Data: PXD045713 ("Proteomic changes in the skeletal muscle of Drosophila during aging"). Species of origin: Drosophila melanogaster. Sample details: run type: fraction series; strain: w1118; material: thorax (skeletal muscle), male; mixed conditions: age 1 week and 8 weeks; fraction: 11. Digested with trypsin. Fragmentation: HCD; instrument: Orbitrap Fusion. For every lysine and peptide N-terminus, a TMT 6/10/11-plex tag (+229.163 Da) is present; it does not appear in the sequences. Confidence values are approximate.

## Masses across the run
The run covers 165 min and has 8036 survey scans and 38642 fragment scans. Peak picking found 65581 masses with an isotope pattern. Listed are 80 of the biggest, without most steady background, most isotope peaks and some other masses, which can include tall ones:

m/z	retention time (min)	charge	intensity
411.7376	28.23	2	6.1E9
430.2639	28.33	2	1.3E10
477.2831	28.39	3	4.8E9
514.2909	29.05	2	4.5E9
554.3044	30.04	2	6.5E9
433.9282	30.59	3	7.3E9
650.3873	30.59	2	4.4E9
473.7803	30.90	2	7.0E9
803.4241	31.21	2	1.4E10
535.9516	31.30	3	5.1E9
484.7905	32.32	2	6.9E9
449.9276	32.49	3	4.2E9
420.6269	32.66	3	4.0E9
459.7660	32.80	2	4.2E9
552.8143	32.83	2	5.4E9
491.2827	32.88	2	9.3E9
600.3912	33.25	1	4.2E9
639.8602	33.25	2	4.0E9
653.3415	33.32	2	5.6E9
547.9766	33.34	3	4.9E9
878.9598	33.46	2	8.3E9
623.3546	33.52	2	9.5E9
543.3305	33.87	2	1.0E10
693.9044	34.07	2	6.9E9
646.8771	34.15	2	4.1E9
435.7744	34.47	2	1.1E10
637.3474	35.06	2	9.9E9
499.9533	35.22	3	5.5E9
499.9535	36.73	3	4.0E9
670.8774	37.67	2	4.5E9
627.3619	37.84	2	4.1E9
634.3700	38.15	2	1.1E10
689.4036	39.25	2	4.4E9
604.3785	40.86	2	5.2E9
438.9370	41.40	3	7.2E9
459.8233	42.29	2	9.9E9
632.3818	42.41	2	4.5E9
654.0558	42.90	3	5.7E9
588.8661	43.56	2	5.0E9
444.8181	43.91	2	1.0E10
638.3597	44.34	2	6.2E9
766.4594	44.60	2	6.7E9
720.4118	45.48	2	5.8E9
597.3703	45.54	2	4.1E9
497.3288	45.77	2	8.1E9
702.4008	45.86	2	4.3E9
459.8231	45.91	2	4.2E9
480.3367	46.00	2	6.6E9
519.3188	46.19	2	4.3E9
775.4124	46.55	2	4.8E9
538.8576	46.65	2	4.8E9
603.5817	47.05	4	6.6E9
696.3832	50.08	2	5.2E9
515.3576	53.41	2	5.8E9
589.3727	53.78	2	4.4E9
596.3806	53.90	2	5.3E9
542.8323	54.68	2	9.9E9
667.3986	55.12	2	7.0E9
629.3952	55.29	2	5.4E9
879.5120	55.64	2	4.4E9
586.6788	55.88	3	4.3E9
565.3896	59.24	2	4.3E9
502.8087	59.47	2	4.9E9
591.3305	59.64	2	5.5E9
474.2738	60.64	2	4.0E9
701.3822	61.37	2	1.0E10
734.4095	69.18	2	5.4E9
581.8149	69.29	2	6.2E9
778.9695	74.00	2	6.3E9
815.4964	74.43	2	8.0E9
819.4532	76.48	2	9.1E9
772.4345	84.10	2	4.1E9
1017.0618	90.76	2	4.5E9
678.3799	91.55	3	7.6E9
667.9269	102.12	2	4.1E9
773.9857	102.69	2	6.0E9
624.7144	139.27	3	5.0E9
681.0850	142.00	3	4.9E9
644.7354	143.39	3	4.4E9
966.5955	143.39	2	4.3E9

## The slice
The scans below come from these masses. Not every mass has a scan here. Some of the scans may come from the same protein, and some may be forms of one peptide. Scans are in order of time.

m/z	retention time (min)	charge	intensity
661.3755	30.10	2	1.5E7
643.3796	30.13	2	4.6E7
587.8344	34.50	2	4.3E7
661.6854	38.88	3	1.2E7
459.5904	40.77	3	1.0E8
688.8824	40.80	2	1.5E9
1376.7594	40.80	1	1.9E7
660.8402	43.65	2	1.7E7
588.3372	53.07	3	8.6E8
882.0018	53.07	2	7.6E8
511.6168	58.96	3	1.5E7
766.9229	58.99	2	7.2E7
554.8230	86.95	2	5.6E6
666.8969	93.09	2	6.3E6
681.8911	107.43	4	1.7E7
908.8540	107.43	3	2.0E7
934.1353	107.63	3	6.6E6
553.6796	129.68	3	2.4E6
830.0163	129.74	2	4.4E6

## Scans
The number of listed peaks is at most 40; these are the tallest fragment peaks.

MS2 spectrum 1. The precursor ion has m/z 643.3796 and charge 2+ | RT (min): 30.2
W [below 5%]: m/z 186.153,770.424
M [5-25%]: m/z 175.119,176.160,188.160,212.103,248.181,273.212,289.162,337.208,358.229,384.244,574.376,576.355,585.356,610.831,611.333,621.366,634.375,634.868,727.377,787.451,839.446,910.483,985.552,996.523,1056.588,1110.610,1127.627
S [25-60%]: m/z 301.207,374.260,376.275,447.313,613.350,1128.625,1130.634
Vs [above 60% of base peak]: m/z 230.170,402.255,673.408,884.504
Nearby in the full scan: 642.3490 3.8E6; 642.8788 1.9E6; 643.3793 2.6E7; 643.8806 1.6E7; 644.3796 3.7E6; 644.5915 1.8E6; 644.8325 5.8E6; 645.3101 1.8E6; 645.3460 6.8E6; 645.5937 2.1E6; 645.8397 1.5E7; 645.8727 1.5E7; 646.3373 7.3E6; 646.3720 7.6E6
Suggested sequence: ATPNPEAK [high]
Source protein: Twenty-four, isoform B (tyf, Q9W4M7)
Ion assignments: [(212.103, "int PN"), (230.170, "whole tag"), (273.212, "a1"), (301.207, "b1"), (337.208, "y4++"), (374.260, "a2"), (376.275, "y1"), (384.244, "b2-H2O"), (402.255, "b2"), (447.313, "y2"), (576.355, "y3"), (585.356, "a4"), (613.350, "b4"), (634.375, "prec-H2O++"), (634.868, "prec-NH3++"), (673.408, "y4"), (770.424, "y5-NH3"), (787.451, "y5"), (839.446, "b6"), (884.504, "y6"), (910.483, "b7"), (985.552, "y7")]

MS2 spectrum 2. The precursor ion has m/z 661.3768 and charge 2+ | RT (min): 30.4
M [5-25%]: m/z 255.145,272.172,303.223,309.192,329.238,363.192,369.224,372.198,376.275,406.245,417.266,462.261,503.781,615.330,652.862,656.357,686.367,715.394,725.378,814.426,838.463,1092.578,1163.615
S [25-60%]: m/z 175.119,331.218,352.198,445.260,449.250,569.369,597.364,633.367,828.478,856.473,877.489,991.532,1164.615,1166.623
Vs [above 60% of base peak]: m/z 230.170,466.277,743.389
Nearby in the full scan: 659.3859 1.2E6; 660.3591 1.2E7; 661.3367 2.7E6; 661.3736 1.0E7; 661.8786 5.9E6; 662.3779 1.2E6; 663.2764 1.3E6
Suggested sequence: TNPNSIPPPR [high]
Source protein: Cheerio, isoform O (cher, A0A0B4KHN1)
Ion assignments: [(175.119, "y1"), (230.170, "whole tag"), (255.145, "y2-NH3"), (272.172, "y2"), (303.223, "a1"), (331.218, "b1"), (352.198, "y3-NH3"), (369.224, "y3"), (417.266, "a2"), (445.260, "b2"), (449.250, "y4-NH3"), (466.277, "y4"), (652.862, "prec-NH3++"), (656.357, "b4"), (715.394, "a5"), (725.378, "b5-H2O"), (743.389, "b5"), (828.478, "a6"), (838.463, "b6-H2O"), (856.473, "b6"), (877.489, "y8"), (991.532, "y9")]

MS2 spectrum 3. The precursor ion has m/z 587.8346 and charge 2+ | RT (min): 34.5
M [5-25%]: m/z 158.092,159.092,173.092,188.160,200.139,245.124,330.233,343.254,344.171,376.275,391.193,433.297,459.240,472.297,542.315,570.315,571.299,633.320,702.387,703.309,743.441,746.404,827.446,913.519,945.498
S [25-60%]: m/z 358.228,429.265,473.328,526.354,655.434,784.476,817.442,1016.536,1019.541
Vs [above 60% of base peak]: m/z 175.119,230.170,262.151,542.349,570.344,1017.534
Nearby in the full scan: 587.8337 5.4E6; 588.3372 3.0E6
Suggested sequence: QALLEESR [high]
Source protein: FI14705p (CG5376-RA, F3YDD3)
Ion assignments: [(158.092, "y1-NH3"), (175.119, "y1"), (230.170, "whole tag"), (245.124, "y2-NH3"), (262.151, "y2"), (330.233, "a1"), (358.228, "b1"), (391.193, "y3"), (429.265, "b2"), (542.349, "b3"), (633.320, "y5"), (655.434, "b4"), (746.404, "y6"), (784.476, "b5"), (817.442, "y7"), (913.519, "b6")]

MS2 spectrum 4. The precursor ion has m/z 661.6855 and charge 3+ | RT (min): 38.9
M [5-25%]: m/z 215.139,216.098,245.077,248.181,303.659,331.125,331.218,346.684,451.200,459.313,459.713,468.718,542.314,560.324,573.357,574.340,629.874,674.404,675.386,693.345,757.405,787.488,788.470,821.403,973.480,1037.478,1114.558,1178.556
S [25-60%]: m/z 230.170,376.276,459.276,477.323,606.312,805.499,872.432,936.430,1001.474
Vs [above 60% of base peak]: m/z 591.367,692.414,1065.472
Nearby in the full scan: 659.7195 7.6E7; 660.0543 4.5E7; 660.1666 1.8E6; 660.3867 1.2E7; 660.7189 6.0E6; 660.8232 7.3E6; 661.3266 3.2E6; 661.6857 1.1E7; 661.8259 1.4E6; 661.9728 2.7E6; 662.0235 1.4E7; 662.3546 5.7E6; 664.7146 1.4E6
Suggested sequence: TQM(+15.99)SQDEIITNTK [high]
Source protein: Kinesin light chain (Klc, P46824)
Ion assignments: [(215.139, "int IT"), (216.098, "int SQ"), (230.170, "whole tag"), (245.077, "int DE"), (331.125, "int SQD"), (331.218, "b1"), (376.276, "y1"), (459.276, "b2"), (459.313, "y2-H2O"), (477.323, "y2"), (542.314, "b3-CH4SO"), (573.357, "y3-H2O"), (574.340, "y3-NH3"), (591.367, "y3"), (606.312, "b3"), (674.404, "y4-H2O"), (675.386, "y4-NH3"), (692.414, "y4"), (693.345, "b4"), (757.405, "b5-CH4SO"), (787.488, "y5-H2O"), (788.470, "y5-NH3"), (805.499, "y5"), (821.403, "b5"), (872.432, "b6-CH4SO"), (936.430, "b6"), (1001.474, "b7-CH4SO"), (1037.478, "a7"), (1065.472, "b7"), (1114.558, "b8-CH4SO"), (1178.556, "b8")]

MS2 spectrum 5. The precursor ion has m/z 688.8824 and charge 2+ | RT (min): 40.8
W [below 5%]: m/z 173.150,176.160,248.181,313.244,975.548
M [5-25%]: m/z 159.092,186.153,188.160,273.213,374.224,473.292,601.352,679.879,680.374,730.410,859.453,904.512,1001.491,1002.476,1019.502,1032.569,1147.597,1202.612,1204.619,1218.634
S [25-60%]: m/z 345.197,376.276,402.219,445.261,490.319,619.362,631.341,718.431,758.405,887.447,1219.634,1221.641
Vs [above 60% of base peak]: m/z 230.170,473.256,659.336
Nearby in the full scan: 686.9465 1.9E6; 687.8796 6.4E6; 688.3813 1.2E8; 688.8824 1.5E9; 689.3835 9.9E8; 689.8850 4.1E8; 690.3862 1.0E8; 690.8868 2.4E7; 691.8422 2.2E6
Suggested sequence: DGAWVENK [high]
Source protein: BcDNA.GH08860 (Tps1, Q9Y119)
Ion assignments: [(159.092, "Imm-W"), (230.170, "whole tag"), (345.197, "b1"), (374.224, "a2"), (376.276, "y1"), (402.219, "b2"), (445.261, "a3"), (473.256, "b3"), (473.292, "y2-NH3"), (490.319, "y2"), (601.352, "y3-H2O"), (619.362, "y3"), (631.341, "a4"), (659.336, "b4"), (679.879, "prec-H2O++"), (680.374, "prec-NH3++"), (718.431, "y4"), (730.410, "a5"), (758.405, "b5"), (859.453, "a6"), (887.447, "b6"), (904.512, "y5"), (975.548, "y6"), (1001.491, "b7"), (1032.569, "y7")]

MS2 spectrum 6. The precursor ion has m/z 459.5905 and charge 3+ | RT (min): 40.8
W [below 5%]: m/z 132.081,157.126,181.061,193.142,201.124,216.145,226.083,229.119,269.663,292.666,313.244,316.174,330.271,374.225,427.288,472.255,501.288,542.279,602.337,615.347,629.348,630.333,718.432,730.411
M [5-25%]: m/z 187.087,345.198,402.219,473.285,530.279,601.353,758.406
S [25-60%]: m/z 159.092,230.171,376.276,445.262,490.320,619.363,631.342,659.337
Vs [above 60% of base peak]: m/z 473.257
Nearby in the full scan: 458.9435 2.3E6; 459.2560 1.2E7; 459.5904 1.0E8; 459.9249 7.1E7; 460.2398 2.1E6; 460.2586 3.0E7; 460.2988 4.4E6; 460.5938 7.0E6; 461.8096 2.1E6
The same neutral mass as scan 5, in a different charge state and at about the same time. Shared peaks include that scan's b2, b3, b4, b5, y1, y2, y3 and y4.
Suggested sequence: DGAWVENK [high]
Source protein: BcDNA.GH08860 (Tps1, Q9Y119)
Ion assignments: [(159.092, "Imm-W"), (201.124, "int VE-CO"), (229.119, "int VE"), (230.171, "whole tag"), (345.198, "b1"), (374.225, "a2"), (376.276, "y1"), (402.219, "b2"), (445.262, "a3"), (473.257, "b3"), (490.320, "y2"), (601.353, "y3-H2O"), (602.337, "y3-NH3"), (619.363, "y3"), (631.342, "a4"), (659.337, "b4"), (718.432, "y4"), (730.411, "a5"), (758.406, "b5")]

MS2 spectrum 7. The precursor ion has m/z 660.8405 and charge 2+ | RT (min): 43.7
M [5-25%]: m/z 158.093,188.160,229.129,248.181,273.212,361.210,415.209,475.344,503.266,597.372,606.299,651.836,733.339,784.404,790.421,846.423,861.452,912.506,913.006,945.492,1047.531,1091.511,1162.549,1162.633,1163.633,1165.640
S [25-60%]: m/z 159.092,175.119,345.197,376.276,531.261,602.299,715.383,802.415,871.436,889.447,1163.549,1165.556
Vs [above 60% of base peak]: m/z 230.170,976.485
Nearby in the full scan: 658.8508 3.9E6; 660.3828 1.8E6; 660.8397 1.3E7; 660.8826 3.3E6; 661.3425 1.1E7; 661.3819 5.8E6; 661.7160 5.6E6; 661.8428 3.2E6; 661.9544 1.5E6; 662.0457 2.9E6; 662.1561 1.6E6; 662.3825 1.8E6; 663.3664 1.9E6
Suggested sequence: DGEALSSWAR [high]
Source protein: Thin, isoform C (tn, B7YZK8)
Ion assignments: [(158.093, "y1-NH3"), (159.092, "Imm-W"), (175.119, "y1"), (229.129, "y2-NH3"), (230.170, "whole tag"), (345.197, "b1"), (415.209, "y3-NH3"), (503.266, "a3"), (531.261, "b3"), (602.299, "b4"), (606.299, "y5"), (651.836, "prec-H2O++"), (715.383, "b5"), (784.404, "b6-H2O"), (790.421, "y7"), (802.415, "b6"), (861.452, "a7"), (871.436, "b7-H2O"), (889.447, "b7"), (976.485, "y9")]

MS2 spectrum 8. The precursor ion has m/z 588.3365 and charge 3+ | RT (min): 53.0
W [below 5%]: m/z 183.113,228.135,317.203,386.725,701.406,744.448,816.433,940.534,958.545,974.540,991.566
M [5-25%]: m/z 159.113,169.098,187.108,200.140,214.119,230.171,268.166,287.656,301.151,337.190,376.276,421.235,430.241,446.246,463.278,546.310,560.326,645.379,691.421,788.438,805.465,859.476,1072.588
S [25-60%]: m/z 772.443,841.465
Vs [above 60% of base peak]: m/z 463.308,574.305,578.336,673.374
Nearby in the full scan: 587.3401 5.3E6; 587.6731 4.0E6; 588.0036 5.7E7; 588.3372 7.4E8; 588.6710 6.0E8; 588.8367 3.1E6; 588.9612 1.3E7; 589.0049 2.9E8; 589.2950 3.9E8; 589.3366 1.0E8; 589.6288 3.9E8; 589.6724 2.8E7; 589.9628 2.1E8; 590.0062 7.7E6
Suggested sequence: SEQVVSVNIDSK [high]
Source protein: BcDNA.GH08860 (Tps1, Q9Y119)
Ion assignments: [(159.113, "int VS-CO"), (169.098, "int VS-H2O"), (187.108, "int VS"), (200.140, "int QV-CO"), (214.119, "int VN"), (228.135, "int QV"), (230.171, "whole tag"), (301.151, "int SVN"), (317.203, "b1"), (376.276, "y1"), (446.246, "b2"), (463.308, "y2"), (546.310, "a3"), (560.326, "y3-H2O"), (574.305, "b3"), (578.336, "y3"), (645.379, "a4"), (673.374, "b4"), (691.421, "y4"), (744.448, "a5"), (772.443, "b5"), (788.438, "y5-NH3"), (805.465, "y5"), (841.465, "b6-H2O"), (859.476, "b6"), (940.534, "b7-H2O"), (958.545, "b7"), (974.540, "y7-NH3"), (991.566, "y7"), (1072.588, "b8")]

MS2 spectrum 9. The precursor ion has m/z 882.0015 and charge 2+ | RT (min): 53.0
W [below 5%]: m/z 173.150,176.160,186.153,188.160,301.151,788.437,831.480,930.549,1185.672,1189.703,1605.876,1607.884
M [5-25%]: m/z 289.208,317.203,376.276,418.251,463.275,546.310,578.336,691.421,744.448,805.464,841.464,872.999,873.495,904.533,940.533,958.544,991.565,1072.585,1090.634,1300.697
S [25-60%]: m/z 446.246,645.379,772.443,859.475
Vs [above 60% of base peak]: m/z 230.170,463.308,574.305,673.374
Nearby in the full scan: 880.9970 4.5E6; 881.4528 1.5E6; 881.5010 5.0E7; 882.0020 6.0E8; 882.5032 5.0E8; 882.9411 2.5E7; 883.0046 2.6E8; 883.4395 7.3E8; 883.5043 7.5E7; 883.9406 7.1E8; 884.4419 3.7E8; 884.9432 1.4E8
The same neutral mass as scan 8, at another charge and at about the same time. The peaks in common include scan 8's b7, b8, y1, y2, y3, y4, y5 and y7.
Suggested sequence: SEQVVSVNIDSK [high]
Source protein: BcDNA.GH08860 (Tps1, Q9Y119)
Ion assignments: [(230.170, "whole tag"), (289.208, "a1"), (301.151, "int SVN"), (317.203, "b1"), (376.276, "y1"), (418.251, "a2"), (446.246, "b2"), (463.308, "y2"), (546.310, "a3"), (574.305, "b3"), (578.336, "y3"), (645.379, "a4"), (673.374, "b4"), (691.421, "y4"), (744.448, "a5"), (772.443, "b5"), (788.437, "y5-NH3"), (805.464, "y5"), (831.480, "a6"), (841.464, "b6-H2O"), (859.475, "b6"), (872.999, "prec-H2O++"), (873.495, "prec-NH3++"), (904.533, "y6"), (930.549, "a7"), (940.533, "b7-H2O"), (958.544, "b7"), (991.565, "y7"), (1072.585, "b8"), (1090.634, "y8"), (1185.672, "b9"), (1189.703, "y9"), (1300.697, "b10")]

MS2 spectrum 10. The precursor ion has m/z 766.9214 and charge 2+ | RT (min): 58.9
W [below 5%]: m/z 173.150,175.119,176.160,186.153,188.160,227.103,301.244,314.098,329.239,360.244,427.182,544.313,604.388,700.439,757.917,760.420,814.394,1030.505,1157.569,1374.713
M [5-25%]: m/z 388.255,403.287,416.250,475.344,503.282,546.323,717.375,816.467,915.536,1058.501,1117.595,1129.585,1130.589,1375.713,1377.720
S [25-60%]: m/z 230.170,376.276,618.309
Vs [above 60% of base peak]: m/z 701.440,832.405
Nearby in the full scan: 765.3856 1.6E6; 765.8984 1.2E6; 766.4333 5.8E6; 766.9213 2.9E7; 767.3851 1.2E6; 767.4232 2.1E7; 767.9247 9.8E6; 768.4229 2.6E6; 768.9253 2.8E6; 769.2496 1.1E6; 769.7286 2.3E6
Suggested sequence: WSDVDPEVK [high]
Source protein: High mobility group protein DSP1 (Dsp1, Q24537)
Ion assignments: [(227.103, "int PE"), (230.170, "whole tag"), (376.276, "y1"), (388.255, "a1"), (416.250, "b1"), (427.182, "int DVDP"), (475.344, "y2"), (503.282, "b2"), (604.388, "y3"), (618.309, "b3"), (701.440, "y4"), (717.375, "b4"), (757.917, "prec-H2O++"), (814.394, "b5-H2O"), (816.467, "y5"), (832.405, "b5"), (915.536, "y6"), (1030.505, "a7"), (1058.501, "b7"), (1117.595, "y8"), (1157.569, "b8")]

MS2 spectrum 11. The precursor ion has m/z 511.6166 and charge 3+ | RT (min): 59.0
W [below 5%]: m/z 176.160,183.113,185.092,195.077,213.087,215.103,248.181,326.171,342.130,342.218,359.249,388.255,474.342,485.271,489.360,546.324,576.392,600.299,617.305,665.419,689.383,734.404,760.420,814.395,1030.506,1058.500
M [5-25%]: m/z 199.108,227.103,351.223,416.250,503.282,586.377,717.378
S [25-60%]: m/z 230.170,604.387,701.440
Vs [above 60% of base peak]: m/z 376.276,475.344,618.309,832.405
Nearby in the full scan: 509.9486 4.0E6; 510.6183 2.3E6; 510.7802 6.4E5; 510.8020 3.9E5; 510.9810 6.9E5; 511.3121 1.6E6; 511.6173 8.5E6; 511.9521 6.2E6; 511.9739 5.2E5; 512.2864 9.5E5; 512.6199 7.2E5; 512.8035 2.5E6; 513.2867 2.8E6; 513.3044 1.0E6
The same neutral mass as scan 10, in a different charge state and at about the same time. The peaks in common include that scan's b3, b4, b5, b7, y1, y2, y3 and y4.
Suggested sequence: WSDVDPEVK [high]
Source protein: High mobility group protein DSP1 (Dsp1, Q24537)
Ion assignments: [(185.092, "int DP-CO"), (199.108, "int PE-CO"), (213.087, "int DP"), (215.103, "int DV"), (227.103, "int PE"), (230.170, "whole tag"), (326.171, "int PEV"), (342.130, "int DPE"), (342.218, "y4-H2O++"), (351.223, "y4++"), (359.249, "y1-NH3"), (376.276, "y1"), (388.255, "a1"), (416.250, "b1"), (475.344, "y2"), (485.271, "b2-H2O"), (503.282, "b2"), (586.377, "y3-H2O"), (600.299, "b3-H2O"), (604.387, "y3"), (618.309, "b3"), (689.383, "a4"), (701.440, "y4"), (717.378, "b4"), (814.395, "b5-H2O"), (832.405, "b5"), (1030.506, "a7"), (1058.500, "b7")]

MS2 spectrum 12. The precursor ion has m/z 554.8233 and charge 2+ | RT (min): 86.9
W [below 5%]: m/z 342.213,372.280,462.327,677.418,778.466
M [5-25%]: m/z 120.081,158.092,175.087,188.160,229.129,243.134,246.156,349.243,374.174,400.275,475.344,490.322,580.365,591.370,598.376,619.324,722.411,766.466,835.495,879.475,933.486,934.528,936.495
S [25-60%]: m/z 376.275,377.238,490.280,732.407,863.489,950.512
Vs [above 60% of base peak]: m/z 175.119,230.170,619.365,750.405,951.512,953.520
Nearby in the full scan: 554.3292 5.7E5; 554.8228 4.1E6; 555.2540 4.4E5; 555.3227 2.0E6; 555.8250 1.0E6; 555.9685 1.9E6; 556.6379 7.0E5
Suggested sequence: FLEMIAR [high]
Source protein: RE67001p (Dmel\CG9171, Q7JRE1)
Ion assignments: [(120.081, "Imm-F"), (158.092, "y1-NH3"), (175.119, "y1"), (229.129, "y2-NH3"), (230.170, "whole tag"), (243.134, "int LE"), (246.156, "y2"), (342.213, "y3-NH3"), (349.243, "a1"), (374.174, "int LEM"), (377.238, "b1"), (462.327, "a2"), (490.280, "y4"), (490.322, "b2"), (591.370, "a3"), (619.324, "y5"), (619.365, "b3"), (722.411, "a4"), (732.407, "y6"), (750.405, "b4"), (835.495, "a5"), (863.489, "b5"), (934.528, "b6")]

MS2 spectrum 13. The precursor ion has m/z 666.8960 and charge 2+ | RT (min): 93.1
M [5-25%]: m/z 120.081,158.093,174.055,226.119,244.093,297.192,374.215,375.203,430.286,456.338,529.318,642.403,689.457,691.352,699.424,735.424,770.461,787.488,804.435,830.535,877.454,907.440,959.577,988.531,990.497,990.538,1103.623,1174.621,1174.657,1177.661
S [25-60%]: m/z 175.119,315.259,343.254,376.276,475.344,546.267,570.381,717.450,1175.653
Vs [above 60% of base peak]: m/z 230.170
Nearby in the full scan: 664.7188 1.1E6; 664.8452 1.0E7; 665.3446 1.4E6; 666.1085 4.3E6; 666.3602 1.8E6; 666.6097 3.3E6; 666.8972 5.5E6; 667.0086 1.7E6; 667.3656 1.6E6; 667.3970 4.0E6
Suggested sequence: LINFIEQAR [high]
Source protein: Terminal uridylyltransferase Tailor (Tailor, Q9VI58)
Ion assignments: [(120.081, "Imm-F"), (158.093, "y1-NH3"), (175.119, "y1"), (230.170, "whole tag"), (315.259, "a1"), (343.254, "b1"), (374.215, "y3"), (375.203, "int INF"), (456.338, "b2"), (570.381, "b3"), (689.457, "a4"), (717.450, "b4"), (830.535, "b5"), (877.454, "y7"), (959.577, "b6"), (990.538, "y8")]

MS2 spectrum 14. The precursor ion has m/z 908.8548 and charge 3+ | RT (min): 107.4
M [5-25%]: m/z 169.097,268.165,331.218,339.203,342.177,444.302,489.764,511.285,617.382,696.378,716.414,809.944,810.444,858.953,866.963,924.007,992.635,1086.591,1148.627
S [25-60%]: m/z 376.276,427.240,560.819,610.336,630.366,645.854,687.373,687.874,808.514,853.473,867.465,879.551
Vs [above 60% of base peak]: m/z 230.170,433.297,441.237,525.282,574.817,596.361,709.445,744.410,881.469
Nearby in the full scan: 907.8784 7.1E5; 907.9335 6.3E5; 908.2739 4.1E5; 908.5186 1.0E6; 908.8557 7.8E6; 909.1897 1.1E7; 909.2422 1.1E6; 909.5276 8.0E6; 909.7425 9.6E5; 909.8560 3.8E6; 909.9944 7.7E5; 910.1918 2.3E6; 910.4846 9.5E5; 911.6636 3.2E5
Suggested sequence: TLGENHPAVAATLNNLAVLYGK [high]
Source protein: Kinesin light chain (Klc, P46824)
Ion assignments: [(169.097, "int PA"), (230.170, "whole tag"), (268.165, "int PAV"), (331.218, "b1"), (339.203, "int PAVA"), (342.177, "int LNN"), (376.276, "y1"), (433.297, "y2"), (441.237, "b6++"), (444.302, "b2"), (489.764, "b7++"), (511.285, "int PAVAAT"), (525.282, "b8++"), (574.817, "b9++"), (596.361, "y3"), (610.336, "b10++"), (630.366, "b4"), (645.854, "b11++"), (687.373, "b12-H2O++"), (687.874, "b12-H2O++ isotope"), (696.378, "b12++"), (709.445, "y4"), (716.414, "a5"), (744.410, "b5"), (808.514, "y5"), (809.944, "b14++"), (810.444, "b14++ isotope"), (853.473, "a6"), (866.963, "b15++"), (867.465, "b15++ isotope"), (879.551, "y6"), (881.469, "b6"), (992.635, "y7"), (1148.627, "b9")]

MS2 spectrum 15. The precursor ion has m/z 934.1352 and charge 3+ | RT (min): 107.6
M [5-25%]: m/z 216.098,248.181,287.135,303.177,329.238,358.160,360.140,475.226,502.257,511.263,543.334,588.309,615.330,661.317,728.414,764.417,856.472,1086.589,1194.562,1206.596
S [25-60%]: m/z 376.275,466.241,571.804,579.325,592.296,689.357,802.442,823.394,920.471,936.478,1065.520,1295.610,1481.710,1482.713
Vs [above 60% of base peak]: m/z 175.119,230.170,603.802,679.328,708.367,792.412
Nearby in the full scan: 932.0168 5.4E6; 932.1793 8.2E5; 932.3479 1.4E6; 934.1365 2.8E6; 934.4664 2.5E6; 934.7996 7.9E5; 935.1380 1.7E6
Suggested sequence: NTM(+15.99)SLQTNAISVTEEIDEIYQR [high]
Source protein: Thin, isoform C (tn, B7YZK8)
Ion assignments: [(175.119, "y1"), (216.098, "int TN"), (230.170, "whole tag"), (287.135, "int TNA"), (303.177, "y2"), (358.160, "int EID"), (360.140, "int TEE"), (466.241, "y3"), (579.325, "y4"), (592.296, "b3"), (615.330, "b4-CH4SO"), (661.317, "b4-H2O"), (679.328, "b4"), (708.367, "y5"), (728.414, "b5-CH4SO"), (764.417, "a5"), (792.412, "b5"), (823.394, "y6"), (856.472, "b6-CH4SO"), (920.471, "b6"), (936.478, "y7"), (1065.520, "y8"), (1194.562, "y9"), (1206.596, "b9"), (1295.610, "y10"), (1481.710, "y12"), (1482.713, "y12 isotope")]

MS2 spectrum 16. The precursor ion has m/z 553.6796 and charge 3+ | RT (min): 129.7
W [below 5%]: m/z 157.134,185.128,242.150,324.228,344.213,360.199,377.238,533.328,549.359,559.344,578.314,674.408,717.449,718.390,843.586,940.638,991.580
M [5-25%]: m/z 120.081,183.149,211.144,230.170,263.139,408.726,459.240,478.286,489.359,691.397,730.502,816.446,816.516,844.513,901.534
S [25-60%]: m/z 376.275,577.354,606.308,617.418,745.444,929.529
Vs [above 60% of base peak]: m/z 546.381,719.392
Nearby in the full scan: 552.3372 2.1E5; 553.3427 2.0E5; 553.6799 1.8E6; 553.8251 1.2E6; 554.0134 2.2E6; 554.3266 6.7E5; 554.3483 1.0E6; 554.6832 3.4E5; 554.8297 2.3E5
Suggested sequence: NDFLPLIAGIK [high]
Source protein: Bonus, isoform C (bon, A0A0B4KGE5)
Ion assignments: [(120.081, "Imm-F"), (157.134, "int IA-CO"), (183.149, "int LP-CO"), (185.128, "int IA"), (211.144, "int LP"), (230.170, "whole tag"), (242.150, "int IAG"), (324.228, "int LPL"), (344.213, "b1"), (376.275, "y1"), (459.240, "b2"), (489.359, "y2"), (546.381, "y3"), (578.314, "a3"), (606.308, "b3"), (617.418, "y4"), (691.397, "a4"), (719.392, "b4"), (730.502, "y5"), (816.446, "b5"), (843.586, "y6"), (901.534, "a6"), (929.529, "b6"), (940.638, "y7")]

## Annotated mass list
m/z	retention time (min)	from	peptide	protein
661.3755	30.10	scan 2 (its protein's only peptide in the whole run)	TNPNSIPPPR	cher (rests on one peptide)
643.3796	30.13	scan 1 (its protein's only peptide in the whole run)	ATPNPEAK	tyf (rests on one peptide)
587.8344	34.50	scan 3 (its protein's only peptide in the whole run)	QALLEESR	FI14705p (F3YDD3) (rests on one peptide)
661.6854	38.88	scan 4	TQM(+15.99)SQDEIITNTK	Klc
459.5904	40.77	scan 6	DGAWVENK	Tps1
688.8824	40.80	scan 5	DGAWVENK	Tps1
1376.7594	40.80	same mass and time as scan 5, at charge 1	DGAWVENK	Tps1
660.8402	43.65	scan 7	DGEALSSWAR	Thin, isoform C (B7YZK8)
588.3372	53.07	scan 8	SEQVVSVNIDSK	Tps1
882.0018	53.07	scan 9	SEQVVSVNIDSK	Tps1
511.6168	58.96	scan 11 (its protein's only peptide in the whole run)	WSDVDPEVK	Dsp1 (rests on one peptide)
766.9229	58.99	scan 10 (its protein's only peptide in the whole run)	WSDVDPEVK	Dsp1 (rests on one peptide)
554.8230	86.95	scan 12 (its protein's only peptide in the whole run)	FLEMIAR	RE67001p (Q7JRE1) (rests on one peptide)
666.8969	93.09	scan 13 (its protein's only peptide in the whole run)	LINFIEQAR	Tailor (rests on one peptide)
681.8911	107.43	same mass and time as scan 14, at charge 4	TLGENHPAVAATLNNLAVLYGK	Klc
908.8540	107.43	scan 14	TLGENHPAVAATLNNLAVLYGK	Klc
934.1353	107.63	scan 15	NTM(+15.99)SLQTNAISVTEEIDEIYQR	Thin, isoform C (B7YZK8)
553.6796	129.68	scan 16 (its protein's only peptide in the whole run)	NDFLPLIAGIK	bon (rests on one peptide)
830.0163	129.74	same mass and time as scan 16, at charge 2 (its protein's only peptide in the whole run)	NDFLPLIAGIK	bon (rests on one peptide)

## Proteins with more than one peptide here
- Scans 4 and 14: 2 peptides of Kinesin light chain (Klc, P46824). These scans cover residues 2-14 and 261-282 of its 508 residues.
- Scans 5, 6, 8 and 9: 2 peptides of BcDNA.GH08860 (Tps1, Q9Y119). These scans cover residues 95-106 and 636-643 of its 809 residues.
- Scans 7 and 15: 2 peptides of Thin, isoform C (tn, B7YZK8). These scans cover residues 156-177 and 1109-1118 of its 1517 residues.